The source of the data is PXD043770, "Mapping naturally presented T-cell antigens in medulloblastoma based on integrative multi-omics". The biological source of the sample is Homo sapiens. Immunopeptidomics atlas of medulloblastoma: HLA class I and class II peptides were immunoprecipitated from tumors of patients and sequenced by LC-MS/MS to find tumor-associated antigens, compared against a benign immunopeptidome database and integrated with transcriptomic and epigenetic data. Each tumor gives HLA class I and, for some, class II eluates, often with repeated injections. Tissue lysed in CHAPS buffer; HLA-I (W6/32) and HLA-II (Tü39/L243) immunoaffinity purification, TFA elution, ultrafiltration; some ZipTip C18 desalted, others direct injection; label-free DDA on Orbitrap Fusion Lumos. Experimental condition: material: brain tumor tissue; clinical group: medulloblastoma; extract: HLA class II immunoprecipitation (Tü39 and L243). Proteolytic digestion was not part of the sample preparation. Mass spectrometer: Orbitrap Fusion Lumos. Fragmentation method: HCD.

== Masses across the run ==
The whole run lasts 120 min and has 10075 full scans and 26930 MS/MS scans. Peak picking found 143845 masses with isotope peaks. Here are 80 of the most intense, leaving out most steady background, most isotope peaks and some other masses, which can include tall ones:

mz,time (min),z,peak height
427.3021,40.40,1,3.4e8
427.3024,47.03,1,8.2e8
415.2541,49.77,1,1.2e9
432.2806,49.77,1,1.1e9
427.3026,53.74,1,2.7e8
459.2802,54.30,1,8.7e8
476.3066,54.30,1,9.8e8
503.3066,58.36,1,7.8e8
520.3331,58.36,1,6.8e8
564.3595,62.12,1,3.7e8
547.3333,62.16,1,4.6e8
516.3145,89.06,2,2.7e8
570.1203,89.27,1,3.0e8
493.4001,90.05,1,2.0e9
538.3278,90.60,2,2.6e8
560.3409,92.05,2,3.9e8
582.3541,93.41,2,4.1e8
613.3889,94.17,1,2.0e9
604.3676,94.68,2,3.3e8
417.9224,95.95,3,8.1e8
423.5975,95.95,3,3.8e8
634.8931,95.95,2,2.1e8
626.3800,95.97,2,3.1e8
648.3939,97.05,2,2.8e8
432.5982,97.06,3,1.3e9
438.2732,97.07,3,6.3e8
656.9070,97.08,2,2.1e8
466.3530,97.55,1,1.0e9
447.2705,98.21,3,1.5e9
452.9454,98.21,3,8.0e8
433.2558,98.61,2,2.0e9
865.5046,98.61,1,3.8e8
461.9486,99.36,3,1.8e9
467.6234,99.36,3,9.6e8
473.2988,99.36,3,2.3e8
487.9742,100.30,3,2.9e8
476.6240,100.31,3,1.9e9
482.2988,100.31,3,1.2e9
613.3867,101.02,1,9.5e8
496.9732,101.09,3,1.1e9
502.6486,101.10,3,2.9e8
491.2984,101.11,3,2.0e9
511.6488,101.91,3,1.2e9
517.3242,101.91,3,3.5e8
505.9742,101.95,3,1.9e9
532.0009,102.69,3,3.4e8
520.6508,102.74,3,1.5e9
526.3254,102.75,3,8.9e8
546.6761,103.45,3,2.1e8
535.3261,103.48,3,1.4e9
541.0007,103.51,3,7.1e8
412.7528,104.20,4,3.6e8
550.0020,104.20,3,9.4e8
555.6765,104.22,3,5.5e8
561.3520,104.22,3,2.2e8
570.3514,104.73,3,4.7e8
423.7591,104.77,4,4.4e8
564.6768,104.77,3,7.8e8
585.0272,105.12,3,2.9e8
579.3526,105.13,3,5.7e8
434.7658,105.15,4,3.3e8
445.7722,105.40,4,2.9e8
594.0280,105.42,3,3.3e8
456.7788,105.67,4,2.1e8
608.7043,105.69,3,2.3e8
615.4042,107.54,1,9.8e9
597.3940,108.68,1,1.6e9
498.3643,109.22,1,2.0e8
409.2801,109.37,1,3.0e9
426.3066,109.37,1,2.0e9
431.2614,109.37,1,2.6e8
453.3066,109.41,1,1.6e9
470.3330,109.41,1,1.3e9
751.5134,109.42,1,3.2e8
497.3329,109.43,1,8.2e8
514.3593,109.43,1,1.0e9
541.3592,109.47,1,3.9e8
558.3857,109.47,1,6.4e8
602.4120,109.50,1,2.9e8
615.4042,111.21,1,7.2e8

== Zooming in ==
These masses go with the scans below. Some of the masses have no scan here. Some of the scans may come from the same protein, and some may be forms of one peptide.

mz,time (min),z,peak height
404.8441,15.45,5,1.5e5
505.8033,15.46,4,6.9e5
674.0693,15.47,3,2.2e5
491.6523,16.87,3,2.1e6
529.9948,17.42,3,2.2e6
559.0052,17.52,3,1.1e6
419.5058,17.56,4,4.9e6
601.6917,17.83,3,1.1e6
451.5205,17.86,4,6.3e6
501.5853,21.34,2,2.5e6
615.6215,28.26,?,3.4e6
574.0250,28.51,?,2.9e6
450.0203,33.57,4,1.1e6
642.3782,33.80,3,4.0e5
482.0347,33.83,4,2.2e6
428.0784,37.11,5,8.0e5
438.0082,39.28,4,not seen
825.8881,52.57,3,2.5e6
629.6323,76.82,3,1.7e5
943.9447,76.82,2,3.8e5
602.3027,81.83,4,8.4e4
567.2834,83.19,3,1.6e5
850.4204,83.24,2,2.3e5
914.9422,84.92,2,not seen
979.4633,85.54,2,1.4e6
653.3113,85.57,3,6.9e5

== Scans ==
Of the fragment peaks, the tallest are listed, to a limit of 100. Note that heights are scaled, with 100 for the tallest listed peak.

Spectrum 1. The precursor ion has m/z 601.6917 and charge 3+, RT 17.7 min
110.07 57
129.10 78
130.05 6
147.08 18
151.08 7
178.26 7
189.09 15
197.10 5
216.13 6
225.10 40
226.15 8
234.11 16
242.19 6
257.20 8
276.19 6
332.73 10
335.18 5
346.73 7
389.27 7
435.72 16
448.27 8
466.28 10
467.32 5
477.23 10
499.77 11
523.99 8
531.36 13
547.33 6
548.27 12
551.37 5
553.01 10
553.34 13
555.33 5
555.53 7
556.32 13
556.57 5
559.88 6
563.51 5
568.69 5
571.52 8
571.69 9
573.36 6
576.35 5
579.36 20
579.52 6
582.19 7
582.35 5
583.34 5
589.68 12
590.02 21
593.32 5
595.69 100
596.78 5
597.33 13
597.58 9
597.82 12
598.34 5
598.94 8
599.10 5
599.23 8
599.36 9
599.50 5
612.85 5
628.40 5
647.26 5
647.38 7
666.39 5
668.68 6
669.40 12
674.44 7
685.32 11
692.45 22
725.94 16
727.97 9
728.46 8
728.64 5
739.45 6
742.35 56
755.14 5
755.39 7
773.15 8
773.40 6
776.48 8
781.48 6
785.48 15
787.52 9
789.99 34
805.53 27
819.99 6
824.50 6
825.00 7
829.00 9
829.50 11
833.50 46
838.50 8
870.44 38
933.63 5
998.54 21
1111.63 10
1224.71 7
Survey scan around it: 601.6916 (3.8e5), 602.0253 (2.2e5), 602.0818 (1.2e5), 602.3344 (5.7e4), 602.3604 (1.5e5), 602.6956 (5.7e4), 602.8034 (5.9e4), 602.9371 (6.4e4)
Suggested sequence: HSKIIIIKKGHAKDSQ
Chance of being right: 99%
Fragment matches:
110.07 → immonium H
130.05 → y1-17
147.08 → y1
197.10 → a2
216.13 → int(SK)
225.10 → b2
234.11 → y2
242.19 → int(KI)
257.20 → int(KK)
335.18 → b3-18
346.73 → b6^2
435.72 → y8^2
448.27 → b4-18
466.28 → b4
467.32 → b8^2
477.23 → y4
499.77 → y9^2
531.36 → b9^2
548.27 → y5
551.37 → a5
559.88 → b10^2
579.36 → b5
595.69 → precursor-18^3
612.85 → y11^2
628.40 → b11^2
669.40 → y12^2
674.44 → b6-18
685.32 → y6
692.45 → b6
725.94 → y13^2
727.97 → b13^2
742.35 → y7
776.48 → b14-18^2
785.48 → b14^2
787.52 → b7-18
789.99 → y14^2
805.53 → b7
819.99 → b15-18^2
824.50 → y15-18^2
825.00 → y15-17^2
829.00 → b15^2
829.50 → b15^2 13C
833.50 → y15^2
870.44 → y8
933.63 → b8
998.54 → y9
1111.63 → y10
1224.71 → y11

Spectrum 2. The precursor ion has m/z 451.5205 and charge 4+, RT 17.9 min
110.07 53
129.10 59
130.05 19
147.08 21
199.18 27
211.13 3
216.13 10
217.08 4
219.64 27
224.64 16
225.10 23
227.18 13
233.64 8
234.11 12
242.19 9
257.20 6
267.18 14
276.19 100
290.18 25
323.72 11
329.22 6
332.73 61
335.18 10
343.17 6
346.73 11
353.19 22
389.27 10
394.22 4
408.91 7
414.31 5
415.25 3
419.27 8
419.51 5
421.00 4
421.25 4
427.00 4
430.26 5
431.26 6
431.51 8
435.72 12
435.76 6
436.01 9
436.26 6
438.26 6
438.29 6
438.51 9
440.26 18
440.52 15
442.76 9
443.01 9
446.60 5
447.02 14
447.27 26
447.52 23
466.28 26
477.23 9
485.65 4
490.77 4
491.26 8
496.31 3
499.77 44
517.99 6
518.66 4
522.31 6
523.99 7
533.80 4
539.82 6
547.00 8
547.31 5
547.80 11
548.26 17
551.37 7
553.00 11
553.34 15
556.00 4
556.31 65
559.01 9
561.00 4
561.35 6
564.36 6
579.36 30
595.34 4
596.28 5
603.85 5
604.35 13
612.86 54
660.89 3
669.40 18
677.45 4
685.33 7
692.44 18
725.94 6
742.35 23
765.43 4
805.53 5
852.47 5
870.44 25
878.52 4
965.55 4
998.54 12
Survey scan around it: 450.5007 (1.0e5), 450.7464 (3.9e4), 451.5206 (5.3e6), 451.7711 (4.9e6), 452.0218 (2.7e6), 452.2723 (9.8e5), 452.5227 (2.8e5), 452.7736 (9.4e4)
The same neutral mass as scan 1, at another charge and at about the same time. Recurring here: scan 1's y7, y8, y8^2, y9, y9^2, y11^2, y12^2 and y13^2.
Suggested sequence: HSKIIIIKKGHAKDSQ
Chance of being right: 99%
Fragment matches:
110.07 → immonium H
130.05 → y1-17
147.08 → y1
199.18 → int(II-28)
216.13 → int(SK)
217.08 → y2-17
224.64 → b4-18^2
225.10 → b2
227.18 → int(II)
233.64 → b4^2
234.11 → y2
242.19 → int(KI)
257.20 → int(KK)
290.18 → b5^2
329.22 → int(SKI)
335.18 → b3-18
343.17 → y6^2
346.73 → b6^2
353.19 → b3
394.22 → int(KGHA)
408.91 → y11^3
419.27 → b11^3
435.72 → y8^2
446.60 → y12^3
447.02 → precursor-18^4
447.27 → precursor-17^4
447.52 → precursor-17^4 13C
466.28 → b4
477.23 → y4
485.65 → b13^3
490.77 → y9-18^2
491.26 → y9-17^2
499.77 → y9^2
523.99 → b14^3
547.31 → y10-18^2
547.80 → y10-17^2
548.26 → y5
551.37 → a5
553.00 → b15^3
553.34 → b15^3 13C
556.00 → y15^3
556.31 → y10^2
561.35 → b5-18
579.36 → b5
603.85 → y11-18^2
604.35 → y11-17^2
612.86 → y11^2
660.89 → y12-17^2
669.40 → y12^2
685.33 → y6
692.44 → b6
725.94 → y13^2
742.35 → y7
805.53 → b7
870.44 → y8
998.54 → y9

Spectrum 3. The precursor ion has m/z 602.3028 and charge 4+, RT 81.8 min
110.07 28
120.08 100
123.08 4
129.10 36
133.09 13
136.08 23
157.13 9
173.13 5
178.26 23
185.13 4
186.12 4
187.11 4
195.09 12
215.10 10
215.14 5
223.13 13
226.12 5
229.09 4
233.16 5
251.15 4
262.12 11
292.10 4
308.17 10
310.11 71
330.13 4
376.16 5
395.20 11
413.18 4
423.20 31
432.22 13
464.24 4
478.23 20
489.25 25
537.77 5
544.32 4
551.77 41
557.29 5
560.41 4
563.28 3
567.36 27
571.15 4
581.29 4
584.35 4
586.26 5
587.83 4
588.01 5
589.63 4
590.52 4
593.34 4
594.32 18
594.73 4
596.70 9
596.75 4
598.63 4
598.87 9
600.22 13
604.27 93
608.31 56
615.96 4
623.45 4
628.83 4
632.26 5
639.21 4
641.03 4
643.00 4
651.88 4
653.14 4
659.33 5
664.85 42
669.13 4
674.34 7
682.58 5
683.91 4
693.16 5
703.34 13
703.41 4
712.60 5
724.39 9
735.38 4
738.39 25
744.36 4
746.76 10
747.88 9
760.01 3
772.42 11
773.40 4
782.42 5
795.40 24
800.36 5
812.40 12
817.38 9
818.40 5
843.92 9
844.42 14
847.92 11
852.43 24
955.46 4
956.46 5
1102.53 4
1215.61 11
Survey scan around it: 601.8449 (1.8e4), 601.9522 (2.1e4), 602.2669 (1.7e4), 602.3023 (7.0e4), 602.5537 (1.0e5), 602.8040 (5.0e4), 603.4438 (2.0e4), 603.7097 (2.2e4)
Suggested sequence: VDDKVNFHFILFNNVDGHLY
Chance of being right: 99%
Fragment matches:
110.07 → immonium H
120.08 → immonium F
136.08 → immonium Y
187.11 → a2
195.09 → int(GH)
215.10 → b2
229.09 → int(NN)
251.15 → int(HL)
262.12 → int(NF)
308.17 → int(GHL)
310.11 → int(DGH)
330.13 → b3
376.16 → int(FNN)
423.20 → int(DGHL)
432.22 → y3
478.23 → b8^2
489.25 → y4
551.77 → b9^2
557.29 → b5
586.26 → y5-18
604.27 → y5
608.31 → b10^2
664.85 → b11^2
703.34 → y6
738.39 → b12^2
795.40 → b13^2
800.36 → y7-17
817.38 → y7
818.40 → b7
843.92 → b14-17^2
844.42 → b14-17^2 13C
852.43 → b14^2
955.46 → b8
956.46 → b8 13C
1102.53 → b9
1215.61 → b10

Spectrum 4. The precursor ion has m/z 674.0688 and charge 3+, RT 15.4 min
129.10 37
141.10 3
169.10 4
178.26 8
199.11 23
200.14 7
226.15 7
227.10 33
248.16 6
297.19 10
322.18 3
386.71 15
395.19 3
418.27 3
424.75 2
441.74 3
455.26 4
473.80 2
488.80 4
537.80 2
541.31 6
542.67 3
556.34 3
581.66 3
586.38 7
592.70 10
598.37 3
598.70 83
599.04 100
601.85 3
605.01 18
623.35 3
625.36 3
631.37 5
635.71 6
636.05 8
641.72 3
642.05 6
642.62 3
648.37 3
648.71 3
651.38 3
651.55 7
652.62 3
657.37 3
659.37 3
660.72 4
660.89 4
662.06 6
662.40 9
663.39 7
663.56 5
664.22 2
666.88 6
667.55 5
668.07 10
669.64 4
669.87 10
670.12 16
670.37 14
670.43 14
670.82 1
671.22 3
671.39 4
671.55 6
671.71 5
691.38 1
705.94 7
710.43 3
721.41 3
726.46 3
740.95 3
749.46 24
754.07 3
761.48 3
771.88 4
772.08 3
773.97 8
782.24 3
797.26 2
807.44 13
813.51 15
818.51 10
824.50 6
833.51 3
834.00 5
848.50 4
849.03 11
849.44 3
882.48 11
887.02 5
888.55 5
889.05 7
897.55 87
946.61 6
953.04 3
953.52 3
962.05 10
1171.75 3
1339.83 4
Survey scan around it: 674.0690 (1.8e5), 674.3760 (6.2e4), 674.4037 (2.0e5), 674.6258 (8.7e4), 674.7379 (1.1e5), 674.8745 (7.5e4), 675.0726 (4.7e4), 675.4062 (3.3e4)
Suggested sequence: PEPAKSAPAPKKGSKKAVTK
Chance of being right: 99%
Fragment matches:
129.10 → y1-18
199.11 → a2
227.10 → b2
248.16 → y2
297.19 → int(PAK)
395.19 → b4
418.27 → y4
455.26 → int(PAKSA)
473.80 → y9^2
537.80 → b11^2
586.38 → y11^2
598.70 → y18^3
599.04 → y18^3 13C
601.85 → b12^2
641.72 → y19^3
642.05 → y19^3 13C
668.07 → precursor-18^3
670.43 → y13^2
705.94 → y14^2
740.95 → y15-17^2
749.46 → y15^2
761.48 → y7
813.51 → y16^2
818.51 → y8
849.03 → y17^2
849.44 → b9
887.02 → b18^2
888.55 → y18-18^2
889.05 → y18-17^2
897.55 → y18^2
946.61 → y9
1171.75 → y11
1339.83 → y13

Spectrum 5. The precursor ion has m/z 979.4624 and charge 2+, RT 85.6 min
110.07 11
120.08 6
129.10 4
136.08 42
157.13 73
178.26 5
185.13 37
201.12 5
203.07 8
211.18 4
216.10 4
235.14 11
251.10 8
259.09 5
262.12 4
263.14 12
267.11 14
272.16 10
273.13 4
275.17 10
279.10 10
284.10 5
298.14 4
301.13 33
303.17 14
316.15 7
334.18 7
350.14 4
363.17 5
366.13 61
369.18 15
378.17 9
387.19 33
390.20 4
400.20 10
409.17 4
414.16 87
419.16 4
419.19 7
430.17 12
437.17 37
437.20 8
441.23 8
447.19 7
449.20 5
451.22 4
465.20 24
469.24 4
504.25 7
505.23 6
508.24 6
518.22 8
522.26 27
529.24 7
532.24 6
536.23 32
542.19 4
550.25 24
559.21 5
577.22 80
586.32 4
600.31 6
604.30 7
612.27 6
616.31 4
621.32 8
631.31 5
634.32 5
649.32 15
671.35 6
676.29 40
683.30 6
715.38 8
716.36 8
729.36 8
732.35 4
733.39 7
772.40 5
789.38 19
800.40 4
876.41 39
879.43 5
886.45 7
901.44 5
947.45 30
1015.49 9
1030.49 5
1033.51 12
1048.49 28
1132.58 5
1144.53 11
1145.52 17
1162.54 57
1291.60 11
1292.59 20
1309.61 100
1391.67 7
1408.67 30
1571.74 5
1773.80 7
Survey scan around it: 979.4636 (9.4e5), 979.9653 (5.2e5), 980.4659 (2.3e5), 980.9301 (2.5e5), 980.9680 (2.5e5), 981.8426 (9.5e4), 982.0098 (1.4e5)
Suggested sequence: AISDYVFNTASLVYHEE
Chance of being right: 99%
Fragment matches:
110.07 → immonium H
120.08 → immonium F
136.08 → immonium Y
157.13 → a2
185.13 → b2
201.12 → int(IS)
203.07 → int(SD)
216.10 → int(NT)
235.14 → int(YV-28)
251.10 → int(DY-28)
259.09 → y2-18
262.12 → int(FN)
263.14 → int(YV)
267.11 → int(HE)
272.16 → b3
273.13 → int(YH-28)
279.10 → int(DY)
298.14 → int(ISD-18)
301.13 → int(YH)
316.15 → int(ISD)
363.17 → int(FNT)
366.13 → int(SDY)
369.18 → b4-18
378.17 → int(DYV)
387.19 → b4
400.20 → int(VYH)
414.16 → y3
430.17 → int(YHE)
465.20 → int(SDYV)
522.26 → a5
529.24 → int(VYHE)
532.24 → b5-18
550.25 → b5
559.21 → y4-18
577.22 → y4
621.32 → a6
631.31 → b6-18
649.32 → b6
676.29 → y5
789.38 → y6
876.41 → y7
947.45 → y8
1030.49 → y9-18
1048.49 → y9
1144.53 → y10-18
1145.52 → y10-17
1162.54 → y10
1291.60 → y11-18
1292.59 → y11-17
1309.61 → y11
1408.67 → y12
1571.74 → y13
1773.80 → y15

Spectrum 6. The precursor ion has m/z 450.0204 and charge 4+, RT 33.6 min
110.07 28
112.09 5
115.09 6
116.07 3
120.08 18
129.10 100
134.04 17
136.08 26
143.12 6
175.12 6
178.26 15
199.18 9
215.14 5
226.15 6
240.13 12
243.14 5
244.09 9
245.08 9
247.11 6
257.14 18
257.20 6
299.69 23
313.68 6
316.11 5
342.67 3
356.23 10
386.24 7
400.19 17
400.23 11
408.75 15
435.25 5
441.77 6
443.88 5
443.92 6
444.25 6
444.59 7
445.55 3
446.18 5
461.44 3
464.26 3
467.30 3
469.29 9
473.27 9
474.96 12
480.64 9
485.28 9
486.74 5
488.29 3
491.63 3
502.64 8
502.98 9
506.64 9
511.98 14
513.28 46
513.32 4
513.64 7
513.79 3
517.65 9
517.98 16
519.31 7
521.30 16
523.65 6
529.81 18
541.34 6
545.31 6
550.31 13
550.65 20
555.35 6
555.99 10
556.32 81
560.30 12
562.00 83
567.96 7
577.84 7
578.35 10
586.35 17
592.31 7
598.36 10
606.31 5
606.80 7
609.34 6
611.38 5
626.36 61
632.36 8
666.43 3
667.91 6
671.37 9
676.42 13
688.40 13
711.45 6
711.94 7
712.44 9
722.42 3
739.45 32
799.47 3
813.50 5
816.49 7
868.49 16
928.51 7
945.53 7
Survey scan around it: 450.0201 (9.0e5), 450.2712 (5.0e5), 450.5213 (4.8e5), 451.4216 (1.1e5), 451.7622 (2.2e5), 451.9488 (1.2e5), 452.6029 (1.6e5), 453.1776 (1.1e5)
Suggested sequence: IQRDILLEKKKVAQD
Chance of being right: 99%
Fragment matches:
112.09 → immonium R-17
134.04 → y1
244.09 → y2-18
245.08 → y2-17
257.14 → b4^2
313.68 → b5^2
316.11 → y3-17
386.24 → int(EKK)
400.19 → int(QRD)
400.23 → y7-17^2
408.75 → y7^2
464.26 → y8-18^2
473.27 → y8^2
485.28 → a4
513.28 → b4
519.31 → y13^3
521.30 → y9-17^2
529.81 → y9^2
560.30 → y5
562.00 → y14^3
577.84 → y10-17^2
586.35 → y10^2
598.36 → a5
609.34 → b5-17
626.36 → b5
671.37 → y6-17
688.40 → y6
711.45 → a6
722.42 → b6-17
739.45 → b6
799.47 → y7-17
816.49 → y7
928.51 → y8-17
945.53 → y8

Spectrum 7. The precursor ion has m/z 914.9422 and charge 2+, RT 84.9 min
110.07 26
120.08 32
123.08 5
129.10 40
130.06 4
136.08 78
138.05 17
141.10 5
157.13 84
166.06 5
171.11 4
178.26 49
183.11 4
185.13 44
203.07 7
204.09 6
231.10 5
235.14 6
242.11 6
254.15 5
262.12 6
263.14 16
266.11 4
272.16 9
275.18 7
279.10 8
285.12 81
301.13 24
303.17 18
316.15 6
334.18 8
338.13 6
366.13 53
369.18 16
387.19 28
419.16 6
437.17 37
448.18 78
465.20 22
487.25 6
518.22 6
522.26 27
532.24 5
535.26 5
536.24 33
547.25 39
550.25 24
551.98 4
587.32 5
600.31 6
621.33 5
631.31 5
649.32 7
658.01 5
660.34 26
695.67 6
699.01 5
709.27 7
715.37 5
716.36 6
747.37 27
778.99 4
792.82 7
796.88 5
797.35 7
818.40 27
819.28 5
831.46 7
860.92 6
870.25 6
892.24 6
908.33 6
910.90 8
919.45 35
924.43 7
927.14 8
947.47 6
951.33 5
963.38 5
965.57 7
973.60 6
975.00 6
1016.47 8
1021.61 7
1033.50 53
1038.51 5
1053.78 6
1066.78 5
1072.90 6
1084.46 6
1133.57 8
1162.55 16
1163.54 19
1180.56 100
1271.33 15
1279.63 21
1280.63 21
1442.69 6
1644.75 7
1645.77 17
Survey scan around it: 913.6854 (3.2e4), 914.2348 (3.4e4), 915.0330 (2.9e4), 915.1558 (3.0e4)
Compared with scan 5, this peptide measures about 129.04 Da lighter. The peaks in common include scan 5's b2, b3, b4, b5 and b6. Shifted by that mass: that scan's y3 to 285.12 (y2 here), y4 to 448.18 (y3 here), y5 to 547.25 (y4 here), y6 to 660.34 (y5 here), y7 to 747.37 (y6 here).
Suggested sequence: AISDYVFNTASLVYHE
Chance of being right: 99%
Fragment matches:
110.07 → immonium H
120.08 → immonium F
136.08 → immonium Y
157.13 → a2
185.13 → b2
203.07 → int(SD)
235.14 → int(YV-28)
254.15 → b3-18
262.12 → int(FN)
263.14 → int(YV)
272.16 → b3
279.10 → int(DY)
285.12 → y2
301.13 → int(YH)
316.15 → int(ISD)
366.13 → int(SDY)
369.18 → b4-18
387.19 → b4
448.18 → y3
465.20 → int(SDYV)
522.26 → a5
532.24 → b5-18
547.25 → y4
550.25 → b5
621.33 → a6
631.31 → b6-18
649.32 → b6
660.34 → y5
747.37 → y6
818.40 → y7
919.45 → y8
1016.47 → y9-17
1033.50 → y9
1162.55 → y10-18
1163.54 → y10-17
1180.56 → y10
1279.63 → y11
1280.63 → y11 13C
1442.69 → y12
1644.75 → y14

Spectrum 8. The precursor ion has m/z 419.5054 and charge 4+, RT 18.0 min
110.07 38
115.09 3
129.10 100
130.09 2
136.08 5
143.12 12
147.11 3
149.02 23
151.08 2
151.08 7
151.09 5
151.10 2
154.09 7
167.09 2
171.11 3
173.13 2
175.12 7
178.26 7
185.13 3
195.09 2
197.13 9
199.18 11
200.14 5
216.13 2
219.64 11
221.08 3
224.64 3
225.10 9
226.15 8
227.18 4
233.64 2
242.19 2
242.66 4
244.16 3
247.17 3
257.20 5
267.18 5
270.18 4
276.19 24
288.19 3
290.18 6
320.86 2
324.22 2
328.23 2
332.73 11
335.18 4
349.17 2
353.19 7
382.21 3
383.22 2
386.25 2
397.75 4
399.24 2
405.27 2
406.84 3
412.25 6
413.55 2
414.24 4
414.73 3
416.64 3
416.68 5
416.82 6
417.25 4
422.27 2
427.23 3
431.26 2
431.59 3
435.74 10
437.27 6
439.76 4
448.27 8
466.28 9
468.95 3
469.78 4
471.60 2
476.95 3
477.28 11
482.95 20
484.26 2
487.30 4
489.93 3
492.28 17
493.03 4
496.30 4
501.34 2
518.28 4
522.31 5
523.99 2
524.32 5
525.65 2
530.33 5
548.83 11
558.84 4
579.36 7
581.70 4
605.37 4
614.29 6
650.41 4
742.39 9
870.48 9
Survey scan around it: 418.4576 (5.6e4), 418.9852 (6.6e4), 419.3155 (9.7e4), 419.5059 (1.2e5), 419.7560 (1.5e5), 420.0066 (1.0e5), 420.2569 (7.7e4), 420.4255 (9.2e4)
Compared with scan 2, the neutral mass is about 128.06 Da lighter. Recurring here: that scan's b2, b3, b4, b4^2, b5, b5^2 and b14^3. Moved by the same mass, divided by the ion's charge: that scan's y4 to 349.17 (y3 here), y7 to 614.29 (y6 here), y8 to 742.39 (y7 here), y9 to 870.48 (y8 here), y9^2 to 435.74 (y8^2 here).
Suggested sequence: HSKIIIIKKGHAKDS
Chance of being right: 99%
Fragment matches:
110.07 → immonium H
221.08 → y2
224.64 → b4-18^2
225.10 → b2
233.64 → b4^2
290.18 → b5^2
335.18 → b3-18
349.17 → y3
353.19 → b3
427.23 → y8-17^2
435.74 → y8^2
448.27 → b4-18
466.28 → b4
492.28 → y9^2
523.99 → b14^3
548.83 → y10^2
579.36 → b5
605.37 → y11^2
614.29 → y6
742.39 → y7
870.48 → y8

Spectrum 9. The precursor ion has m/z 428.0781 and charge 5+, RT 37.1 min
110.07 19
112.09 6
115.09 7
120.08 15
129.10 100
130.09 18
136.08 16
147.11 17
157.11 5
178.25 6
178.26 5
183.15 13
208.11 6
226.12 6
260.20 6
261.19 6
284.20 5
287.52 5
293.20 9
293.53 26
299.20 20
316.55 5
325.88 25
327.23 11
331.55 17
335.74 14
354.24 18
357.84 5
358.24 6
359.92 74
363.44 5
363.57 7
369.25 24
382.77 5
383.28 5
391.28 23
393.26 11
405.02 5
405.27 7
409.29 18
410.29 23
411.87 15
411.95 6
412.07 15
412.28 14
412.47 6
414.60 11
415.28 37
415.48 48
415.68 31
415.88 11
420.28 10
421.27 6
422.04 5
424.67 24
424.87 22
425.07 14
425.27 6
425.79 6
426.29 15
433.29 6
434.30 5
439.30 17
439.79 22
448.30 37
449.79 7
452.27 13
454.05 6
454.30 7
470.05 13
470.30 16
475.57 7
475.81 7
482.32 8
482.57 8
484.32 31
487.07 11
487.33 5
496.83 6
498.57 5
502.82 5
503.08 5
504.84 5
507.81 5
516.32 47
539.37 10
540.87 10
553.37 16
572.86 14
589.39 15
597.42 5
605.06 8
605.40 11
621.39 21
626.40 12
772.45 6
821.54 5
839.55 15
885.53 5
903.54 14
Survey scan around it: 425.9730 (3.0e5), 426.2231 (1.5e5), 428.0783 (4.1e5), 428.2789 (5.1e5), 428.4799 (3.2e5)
Suggested sequence: RRVLKKNPLKNLRIM[Oxidation]LK
Chance of being right: 99%
Fragment matches:
112.09 → immonium R-17
129.10 → y1-18
130.09 → y1-17
147.11 → y1
157.11 → b2^2
260.20 → y2
261.19 → b6^3
299.20 → b7^3
327.23 → b5^2
331.55 → b8^3
369.25 → b9^3
382.77 → b6-17^2
391.28 → b6^2
411.95 → b10^3
412.28 → b3
414.60 → y10^3
415.28 → precursor-64^5
415.48 → precursor-64^5 13C
415.68 → precursor-64^5 13C2
415.88 → precursor-64^5 13C3
420.28 → y7-64^2
424.67 → precursor-17^5
424.87 → precursor-17^5 13C
425.07 → precursor-17^5 13C2
425.27 → precursor-17^5 13C3
439.30 → b7-18^2
439.79 → b7-17^2
448.30 → b7^2
452.27 → y7^2
484.32 → y8-64^2
496.83 → b8^2
507.81 → y8-17^2
516.32 → y8^2
540.87 → y9-64^2
553.37 → b9^2
572.86 → y9^2
589.39 → y10-64^2
621.39 → y10^2
626.40 → b15^3
839.55 → y7-64
903.54 → y7

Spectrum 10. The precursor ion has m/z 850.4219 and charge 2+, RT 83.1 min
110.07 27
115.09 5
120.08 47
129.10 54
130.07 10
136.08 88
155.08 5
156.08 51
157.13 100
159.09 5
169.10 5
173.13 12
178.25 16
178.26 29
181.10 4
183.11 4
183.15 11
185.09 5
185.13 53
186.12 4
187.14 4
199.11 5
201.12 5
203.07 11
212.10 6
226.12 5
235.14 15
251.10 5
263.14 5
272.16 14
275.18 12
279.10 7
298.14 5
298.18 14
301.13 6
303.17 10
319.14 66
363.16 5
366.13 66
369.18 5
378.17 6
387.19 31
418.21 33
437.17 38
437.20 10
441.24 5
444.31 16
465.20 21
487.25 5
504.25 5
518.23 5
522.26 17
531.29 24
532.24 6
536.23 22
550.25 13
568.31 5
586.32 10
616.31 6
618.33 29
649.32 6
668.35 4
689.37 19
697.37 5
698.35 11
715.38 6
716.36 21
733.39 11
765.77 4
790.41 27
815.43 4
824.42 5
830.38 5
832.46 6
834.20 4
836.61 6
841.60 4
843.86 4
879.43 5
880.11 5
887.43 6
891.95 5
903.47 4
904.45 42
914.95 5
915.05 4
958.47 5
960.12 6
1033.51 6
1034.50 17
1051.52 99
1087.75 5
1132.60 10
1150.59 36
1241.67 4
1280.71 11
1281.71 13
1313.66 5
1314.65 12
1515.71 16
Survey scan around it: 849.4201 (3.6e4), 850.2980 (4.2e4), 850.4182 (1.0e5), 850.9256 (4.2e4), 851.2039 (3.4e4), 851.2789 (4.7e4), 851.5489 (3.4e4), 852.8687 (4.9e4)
Compared with scan 7, the neutral mass is about 129.04 Da lighter. Shared peaks include scan 7's b2, b3, b4, b5 and b6. Moved by the same mass: scan 7's y2 to 156.08 (y1 here), y3 to 319.14 (y2 here), y4 to 418.21 (y3 here), y5 to 531.29 (y4 here), y6 to 618.33 (y5 here).
Suggested sequence: AISDYVFNTASLVYH
Chance of being right: 99%
Fragment matches:
110.07 → immonium H
120.08 → immonium F
136.08 → immonium Y
156.08 → y1
157.13 → a2
173.13 → int(IS-28)
183.11 → int(IS-18)
185.13 → b2
201.12 → int(IS)
203.07 → int(SD)
235.14 → int(YV-28)
251.10 → int(DY-28)
263.14 → int(YV)
272.16 → b3
279.10 → int(DY)
301.13 → y2-18
319.14 → y2
363.16 → int(FNT)
366.13 → int(SDY)
369.18 → b4-18
378.17 → int(DYV)
387.19 → b4
418.21 → y3
465.20 → int(SDYV)
522.26 → a5
531.29 → y4
532.24 → b5-18
550.25 → b5
618.33 → y5
649.32 → b6
689.37 → y6
790.41 → y7
887.43 → y8-17
904.45 → y8
1033.51 → y9-18
1034.50 → y9-17
1051.52 → y9
1150.59 → y10
1313.66 → y11
1515.71 → y13

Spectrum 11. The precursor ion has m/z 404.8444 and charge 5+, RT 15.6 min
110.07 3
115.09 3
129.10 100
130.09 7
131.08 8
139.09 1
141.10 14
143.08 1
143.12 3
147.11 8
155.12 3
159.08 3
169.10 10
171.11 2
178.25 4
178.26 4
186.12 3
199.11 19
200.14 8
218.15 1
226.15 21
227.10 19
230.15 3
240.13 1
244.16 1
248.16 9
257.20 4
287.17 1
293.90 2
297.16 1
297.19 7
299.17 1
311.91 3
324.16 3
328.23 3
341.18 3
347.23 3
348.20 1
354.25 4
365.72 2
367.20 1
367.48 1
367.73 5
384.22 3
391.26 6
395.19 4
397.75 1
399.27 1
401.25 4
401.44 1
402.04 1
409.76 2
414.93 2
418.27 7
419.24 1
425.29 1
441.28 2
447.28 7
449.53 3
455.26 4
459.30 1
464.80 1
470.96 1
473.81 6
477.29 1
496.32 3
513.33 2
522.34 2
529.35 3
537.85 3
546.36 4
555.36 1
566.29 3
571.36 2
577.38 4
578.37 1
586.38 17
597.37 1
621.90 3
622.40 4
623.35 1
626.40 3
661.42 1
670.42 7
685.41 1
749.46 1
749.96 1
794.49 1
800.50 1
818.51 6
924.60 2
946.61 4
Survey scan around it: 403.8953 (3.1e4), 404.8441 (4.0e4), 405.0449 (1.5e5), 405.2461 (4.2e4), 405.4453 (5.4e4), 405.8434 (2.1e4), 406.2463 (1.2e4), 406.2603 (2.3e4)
Same neutral mass as scan 4, at another charge and at about the same time. The peaks in common include that scan's y2, y4, y8, y9, y9^2, y11^2, y13^2 and y15^2.
Suggested sequence: PEPAKSAPAPKKGSKKAVTK
Chance of being right: 99%
Fragment matches:
129.10 → y1-18
130.09 → y1-17
147.11 → y1
199.11 → a2
227.10 → b2
230.15 → y2-18
240.13 → int(APA)
248.16 → y2
287.17 → int(AKS)
297.19 → int(PAK)
324.16 → b3
328.23 → int(KKA)
341.18 → b7^2
347.23 → y3
354.25 → int(PKK)
367.20 → a4
384.22 → int(PAKS)
391.26 → y11^3
395.19 → b4
401.25 → int(KKGS)
401.44 → precursor-17^5
409.76 → y8^2
414.93 → y12^3
418.27 → y4
425.29 → int(APKK)
447.28 → y13^3
455.26 → int(PAKSA)
464.80 → y9-18^2
470.96 → y14^3
473.81 → y9^2
522.34 → int(PAPKK)
537.85 → y10^2
546.36 → y5
577.38 → y11-18^2
586.38 → y11^2
621.90 → y12^2
622.40 → y12^2 13C
626.40 → int(PKKGSK)
661.42 → y13-18^2
670.42 → y13^2
749.46 → y15^2
749.96 → y15^2 13C
800.50 → y8-18
818.51 → y8
946.61 → y9

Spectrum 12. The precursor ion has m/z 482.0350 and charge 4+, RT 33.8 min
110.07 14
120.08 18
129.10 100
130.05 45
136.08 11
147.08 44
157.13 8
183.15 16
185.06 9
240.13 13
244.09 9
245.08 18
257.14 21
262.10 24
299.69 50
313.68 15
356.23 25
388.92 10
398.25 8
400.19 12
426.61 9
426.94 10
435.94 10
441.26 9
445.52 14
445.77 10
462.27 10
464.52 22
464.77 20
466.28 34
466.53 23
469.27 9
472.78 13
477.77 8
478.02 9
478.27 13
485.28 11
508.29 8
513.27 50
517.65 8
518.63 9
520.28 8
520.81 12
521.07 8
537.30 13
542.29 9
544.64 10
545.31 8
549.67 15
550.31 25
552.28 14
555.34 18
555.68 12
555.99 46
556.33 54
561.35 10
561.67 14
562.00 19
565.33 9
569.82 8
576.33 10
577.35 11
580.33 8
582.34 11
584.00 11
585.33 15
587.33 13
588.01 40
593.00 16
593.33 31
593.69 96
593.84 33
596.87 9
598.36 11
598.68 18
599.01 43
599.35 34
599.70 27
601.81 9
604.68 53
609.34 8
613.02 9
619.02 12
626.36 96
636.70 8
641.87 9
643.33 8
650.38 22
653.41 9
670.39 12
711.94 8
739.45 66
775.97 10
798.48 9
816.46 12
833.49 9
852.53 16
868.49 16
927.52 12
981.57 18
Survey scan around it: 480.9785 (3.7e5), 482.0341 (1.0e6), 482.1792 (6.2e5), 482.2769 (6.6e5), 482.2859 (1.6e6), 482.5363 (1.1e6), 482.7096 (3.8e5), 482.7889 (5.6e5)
Compared with scan 6, the neutral mass is about 128.06 Da heavier. Recurring here: scan 6's b4, b4^2, b5, b5^2 and b6. Moved by the same mass, divided by the ion's charge: scan 6's y1 to 262.10 (y2 here), y6 to 816.46 (y7 here), y7^2 to 472.78 (y8^2 here), y8^2 to 537.30 (y9^2 here), y9^2 to 593.84 (y10^2 here).
Suggested sequence: IQRDILLEKKKVAQDQ
Chance of being right: 99%
Fragment matches:
130.05 → y1-17
147.08 → y1
244.09 → y2-18
245.08 → y2-17
257.14 → b4^2
262.10 → y2
313.68 → b5^2
398.25 → b3
400.19 → int(QRD)
472.78 → y8^2
477.77 → precursor-17^4
485.28 → a4
513.27 → b4
537.30 → y9^2
555.34 → b9^2
562.00 → y14^3
585.33 → y10-17^2
593.69 → b15^3
593.84 → y10^2
598.36 → a5
604.68 → y15^3
609.34 → b5-17
626.36 → b5
641.87 → y11-17^2
650.38 → y11^2
739.45 → b6
816.46 → y7
833.49 → y14-18^2
852.53 → b7
927.52 → y8-17
981.57 → b8

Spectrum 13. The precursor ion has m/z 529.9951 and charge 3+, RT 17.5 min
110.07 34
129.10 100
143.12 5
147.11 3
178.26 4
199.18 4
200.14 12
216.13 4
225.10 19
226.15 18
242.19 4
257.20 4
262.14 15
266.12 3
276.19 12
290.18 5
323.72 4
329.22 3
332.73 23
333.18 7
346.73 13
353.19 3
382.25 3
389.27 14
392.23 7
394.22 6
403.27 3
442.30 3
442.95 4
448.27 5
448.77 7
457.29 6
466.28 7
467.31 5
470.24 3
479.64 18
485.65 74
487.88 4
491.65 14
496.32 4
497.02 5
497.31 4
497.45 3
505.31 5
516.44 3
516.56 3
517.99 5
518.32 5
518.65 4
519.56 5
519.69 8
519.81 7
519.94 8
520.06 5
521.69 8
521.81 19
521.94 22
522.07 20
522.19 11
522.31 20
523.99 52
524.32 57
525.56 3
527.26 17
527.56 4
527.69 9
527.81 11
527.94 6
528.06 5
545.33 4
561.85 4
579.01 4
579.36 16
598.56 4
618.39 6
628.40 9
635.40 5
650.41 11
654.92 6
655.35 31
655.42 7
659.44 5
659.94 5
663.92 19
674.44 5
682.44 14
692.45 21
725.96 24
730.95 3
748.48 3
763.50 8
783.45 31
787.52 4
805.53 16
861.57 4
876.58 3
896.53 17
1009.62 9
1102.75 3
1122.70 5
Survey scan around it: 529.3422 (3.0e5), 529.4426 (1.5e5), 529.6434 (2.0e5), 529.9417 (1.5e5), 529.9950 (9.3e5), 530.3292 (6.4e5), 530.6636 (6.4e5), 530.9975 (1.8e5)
Against scan 8, this peptide measures about 87.03 Da lighter. The peaks in common include that scan's b2, b3, b4, b5 and b5^2. Moved by the same mass, divided by the ion's charge: scan 8's y3 to 262.14 (y2 here), y6 to 527.26 (y5 here), y7 to 655.35 (y6 here), y8 to 783.45 (y7 here), y8^2 to 392.23 (y7^2 here).
Suggested sequence: HSKIIIIKKGHAKD
Chance of being right: 99%
Fragment matches:
110.07 → immonium H
200.14 → int(AK)
216.13 → int(SK)
225.10 → b2
242.19 → int(KI)
257.20 → int(KK)
262.14 → y2
266.12 → int(GHA)
290.18 → b5^2
329.22 → int(SKI)
333.18 → y3
346.73 → b6^2
353.19 → b3
392.23 → y7^2
394.22 → int(KGHA)
403.27 → b7^2
442.30 → int(SKII)
448.27 → b4-18
448.77 → y8^2
466.28 → b4
467.31 → b8^2
470.24 → y4
505.31 → y9^2
523.99 → precursor-18^3
524.32 → precursor-18^3 13C
527.26 → y5
561.85 → y10^2
579.36 → b5
618.39 → y11^2
628.40 → b11^2
654.92 → b12-18^2
655.35 → y6
655.42 → b12-18^2 13C
663.92 → b12^2
674.44 → b6-18
682.44 → y12^2
692.45 → b6
725.96 → y13^2
783.45 → y7
787.52 → b7-18
805.53 → b7
896.53 → y8
1009.62 → y9
1122.70 → y10

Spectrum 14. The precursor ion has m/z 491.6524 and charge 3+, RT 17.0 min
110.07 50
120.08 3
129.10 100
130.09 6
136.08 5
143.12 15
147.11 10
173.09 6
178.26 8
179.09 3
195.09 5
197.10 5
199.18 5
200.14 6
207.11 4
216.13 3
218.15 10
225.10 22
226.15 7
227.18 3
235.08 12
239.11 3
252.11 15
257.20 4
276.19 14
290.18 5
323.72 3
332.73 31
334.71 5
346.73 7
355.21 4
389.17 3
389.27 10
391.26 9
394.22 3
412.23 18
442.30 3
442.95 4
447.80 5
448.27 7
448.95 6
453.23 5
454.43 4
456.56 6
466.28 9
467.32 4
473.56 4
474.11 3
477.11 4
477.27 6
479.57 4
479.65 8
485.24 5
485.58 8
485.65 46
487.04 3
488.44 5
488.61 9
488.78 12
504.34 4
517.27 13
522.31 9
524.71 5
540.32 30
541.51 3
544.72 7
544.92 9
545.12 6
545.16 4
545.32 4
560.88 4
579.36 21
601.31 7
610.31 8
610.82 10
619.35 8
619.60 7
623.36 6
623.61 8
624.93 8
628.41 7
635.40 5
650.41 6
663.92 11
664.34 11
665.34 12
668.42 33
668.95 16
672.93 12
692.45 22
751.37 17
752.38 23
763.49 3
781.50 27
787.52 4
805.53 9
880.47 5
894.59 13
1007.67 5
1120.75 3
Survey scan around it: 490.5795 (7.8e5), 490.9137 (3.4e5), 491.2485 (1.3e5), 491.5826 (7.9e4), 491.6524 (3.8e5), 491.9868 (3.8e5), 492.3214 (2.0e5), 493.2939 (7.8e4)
Relative to scan 13, the neutral mass is about 115.03 Da lighter. Recurring here: that scan's b5, b5^2, b6, b6^2, b7, b8^2, b11^2 and b12^2. Moved by the same mass: scan 13's y2 to 147.11 (y1 here), y3 to 218.15 (y2 here), y4 to 355.21 (y3 here), y5 to 412.23 (y4 here), y6 to 540.32 (y5 here).
Suggested sequence: HSKIIIIKKGHAK
Chance of being right: 99%
Fragment matches:
110.07 → immonium H
129.10 → y1-18
130.09 → y1-17
147.11 → y1
195.09 → int(GH)
197.10 → a2
199.18 → int(II-28)
200.14 → y2-18
216.13 → int(SK)
218.15 → y2
225.10 → b2
227.18 → int(II)
257.20 → int(KK)
290.18 → b5^2
334.71 → y6^2
346.73 → b6^2
355.21 → y3
391.26 → y7^2
394.22 → y4-18
412.23 → y4
442.30 → int(SKII)
447.80 → y8^2
448.27 → b4-18
466.28 → b4
467.32 → b8^2
485.65 → precursor-18^3
504.34 → y9^2
540.32 → y5
560.88 → y10^2
579.36 → b5
624.93 → y11^2
628.41 → b11^2
663.92 → b12^2
668.42 → y6
692.45 → b6
781.50 → y7
787.52 → b7-18
805.53 → b7
894.59 → y8
1007.67 → y9
1120.75 → y10

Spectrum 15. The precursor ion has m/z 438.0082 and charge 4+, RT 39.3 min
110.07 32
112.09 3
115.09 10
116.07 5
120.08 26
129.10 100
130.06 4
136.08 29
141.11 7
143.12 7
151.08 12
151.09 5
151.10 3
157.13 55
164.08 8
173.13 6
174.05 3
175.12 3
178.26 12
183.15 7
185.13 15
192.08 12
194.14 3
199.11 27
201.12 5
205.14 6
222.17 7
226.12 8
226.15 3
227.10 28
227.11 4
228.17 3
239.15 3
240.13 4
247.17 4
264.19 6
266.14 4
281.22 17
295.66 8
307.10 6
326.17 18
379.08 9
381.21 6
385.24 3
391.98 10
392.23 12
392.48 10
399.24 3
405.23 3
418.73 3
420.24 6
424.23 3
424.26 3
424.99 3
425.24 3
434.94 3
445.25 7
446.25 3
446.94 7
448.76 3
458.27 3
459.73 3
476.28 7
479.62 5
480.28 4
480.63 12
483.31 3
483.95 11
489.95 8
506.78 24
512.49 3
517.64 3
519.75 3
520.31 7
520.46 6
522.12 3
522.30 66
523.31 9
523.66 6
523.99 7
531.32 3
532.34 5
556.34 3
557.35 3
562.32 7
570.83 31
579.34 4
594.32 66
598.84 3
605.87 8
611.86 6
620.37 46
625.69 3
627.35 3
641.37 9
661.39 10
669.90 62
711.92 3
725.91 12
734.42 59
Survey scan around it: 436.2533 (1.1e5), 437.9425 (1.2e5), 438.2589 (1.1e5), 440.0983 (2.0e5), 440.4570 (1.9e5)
Suggested sequence: ALPEVVKSQRPLQRQ
Chance of being right: 99%
Fragment matches:
112.09 → immonium R-17
157.13 → a2
185.13 → b2
326.17 → int(PEV)
391.98 → y13^4
392.23 → y13^4 13C
392.48 → y13^4 13C2
399.24 → y6^2
425.24 → int(PEVV)
446.94 → y11^3
489.95 → y12^3
506.78 → y8^2
522.30 → y13^3
562.32 → y9-17^2
570.83 → y9^2
611.86 → y10-17^2
620.37 → y10^2
641.37 → y5
661.39 → y11-17^2
669.90 → y11^2
725.91 → y12-17^2
734.42 → y12^2

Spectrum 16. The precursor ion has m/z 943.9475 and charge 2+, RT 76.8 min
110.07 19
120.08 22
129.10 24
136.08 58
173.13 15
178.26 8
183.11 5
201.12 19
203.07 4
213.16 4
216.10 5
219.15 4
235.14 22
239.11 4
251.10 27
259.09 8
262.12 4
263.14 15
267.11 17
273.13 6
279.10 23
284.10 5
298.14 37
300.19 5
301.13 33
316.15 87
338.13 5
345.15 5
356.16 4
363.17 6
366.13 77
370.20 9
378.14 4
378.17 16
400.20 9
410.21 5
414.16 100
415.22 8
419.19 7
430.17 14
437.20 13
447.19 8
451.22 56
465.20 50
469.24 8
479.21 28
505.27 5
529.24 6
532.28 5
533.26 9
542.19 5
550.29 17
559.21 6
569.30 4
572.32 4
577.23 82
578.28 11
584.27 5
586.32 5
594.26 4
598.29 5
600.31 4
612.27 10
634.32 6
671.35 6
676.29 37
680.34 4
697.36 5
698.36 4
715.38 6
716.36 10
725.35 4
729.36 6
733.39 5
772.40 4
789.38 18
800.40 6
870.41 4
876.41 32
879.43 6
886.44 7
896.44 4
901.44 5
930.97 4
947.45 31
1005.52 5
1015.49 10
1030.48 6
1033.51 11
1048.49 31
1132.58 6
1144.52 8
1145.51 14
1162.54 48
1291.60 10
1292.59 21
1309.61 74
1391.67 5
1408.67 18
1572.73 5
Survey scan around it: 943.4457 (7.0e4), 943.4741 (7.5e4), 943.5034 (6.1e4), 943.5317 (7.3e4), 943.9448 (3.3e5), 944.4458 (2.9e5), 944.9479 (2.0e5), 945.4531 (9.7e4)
Compared with scan 5, the neutral mass is about 71.03 Da lighter. The peaks in common include scan 5's y5, y6, y7, y8, y9, y10, y11 and y12. Shifted by that mass: that scan's b3 to 201.12 (b2 here), b4 to 316.15 (b3 here), b5 to 479.21 (b4 here), b6 to 578.28 (b5 here).
Suggested sequence: ISDYVFNTASLVYHEE
Chance of being right: 99%
Fragment matches:
110.07 → immonium H
120.08 → immonium F
136.08 → immonium Y
173.13 → a2
183.11 → b2-18
201.12 → b2
203.07 → int(SD)
213.16 → int(LV)
216.10 → int(NT)
235.14 → int(YV-28)
239.11 → int(HE-28)
251.10 → int(DY-28)
259.09 → y2-18
262.12 → int(FN)
263.14 → int(YV)
267.11 → int(HE)
273.13 → int(YH-28)
279.10 → int(DY)
298.14 → b3-18
300.19 → int(SLV)
301.13 → int(YH)
316.15 → b3
345.15 → int(FNT-18)
363.17 → int(FNT)
366.13 → int(SDY)
378.17 → int(DYV)
400.20 → int(VYH)
410.21 → int(YVF)
414.16 → y3
430.17 → int(YHE)
451.22 → a4
465.20 → int(SDYV)
479.21 → b4
529.24 → int(VYHE)
550.29 → a5
559.21 → y4-18
577.23 → y4
578.28 → b5
676.29 → y5
725.35 → b6
789.38 → y6
870.41 → b15^2
876.41 → y7
947.45 → y8
1030.48 → y9-18
1048.49 → y9
1144.52 → y10-18
1145.51 → y10-17
1162.54 → y10
1291.60 → y11-18
1292.59 → y11-17
1309.61 → y11
1408.67 → y12

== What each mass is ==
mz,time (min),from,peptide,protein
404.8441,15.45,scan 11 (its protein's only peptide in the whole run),PEPAKSAPAPKKGSKKAVTK,H2BC12 (or a close relative) (rests on one peptide)
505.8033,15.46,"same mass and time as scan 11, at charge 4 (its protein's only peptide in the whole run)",PEPAKSAPAPKKGSKKAVTK,H2BC12 (or a close relative) (rests on one peptide)
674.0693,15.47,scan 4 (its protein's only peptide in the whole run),PEPAKSAPAPKKGSKKAVTK,H2BC12 (or a close relative) (rests on one peptide)
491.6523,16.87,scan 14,HSKIIIIKKGHAK,IGFBP3
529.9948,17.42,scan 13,HSKIIIIKKGHAKD,IGFBP3
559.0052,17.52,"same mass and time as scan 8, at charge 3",HSKIIIIKKGHAKDS,IGFBP3
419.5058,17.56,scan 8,HSKIIIIKKGHAKDS,IGFBP3
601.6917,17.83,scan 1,HSKIIIIKKGHAKDSQ,IGFBP3
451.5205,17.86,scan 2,HSKIIIIKKGHAKDSQ,IGFBP3
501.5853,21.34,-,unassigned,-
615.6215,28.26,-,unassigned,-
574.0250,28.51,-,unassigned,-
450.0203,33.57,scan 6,IQRDILLEKKKVAQD,MAN1A1
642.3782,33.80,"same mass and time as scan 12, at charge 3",IQRDILLEKKKVAQDQ,MAN1A1
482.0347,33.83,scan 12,IQRDILLEKKKVAQDQ,MAN1A1
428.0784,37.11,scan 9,RRVLKKNPLKNLRIM[Oxidation]LK,RPL4
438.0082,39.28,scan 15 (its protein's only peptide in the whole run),ALPEVVKSQRPLQRQ,OLFML2B (rests on one peptide)
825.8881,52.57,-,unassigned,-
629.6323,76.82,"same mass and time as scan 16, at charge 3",ISDYVFNTASLVYHEE,LBP
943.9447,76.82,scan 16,ISDYVFNTASLVYHEE,LBP
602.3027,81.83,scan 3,VDDKVNFHFILFNNVDGHLY,UCHL1
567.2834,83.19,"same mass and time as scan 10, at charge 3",AISDYVFNTASLVYH,LBP
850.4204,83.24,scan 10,AISDYVFNTASLVYH,LBP
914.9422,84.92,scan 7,AISDYVFNTASLVYHE,LBP
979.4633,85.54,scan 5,AISDYVFNTASLVYHEE,LBP
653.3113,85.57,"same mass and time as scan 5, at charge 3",AISDYVFNTASLVYHEE,LBP

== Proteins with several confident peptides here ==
- Scans 1, 2, 8, 13 and 14: 4 peptides of Insulin-like growth factor-binding protein 3 (IGFBP3, P17936). These scans cover residues 169-184 of its 291 residues.
- Scans 5, 7, 10 and 16: 4 peptides of Lipopolysaccharide-binding protein (LBP, P18428). These scans cover residues 280-296 of its 481 residues.
- Scans 6 and 12: 2 peptides of Mannosyl-oligosaccharide 1,2-alpha-mannosidase IA (MAN1A1, P33908). These scans cover residues 146-161 of its 653 residues.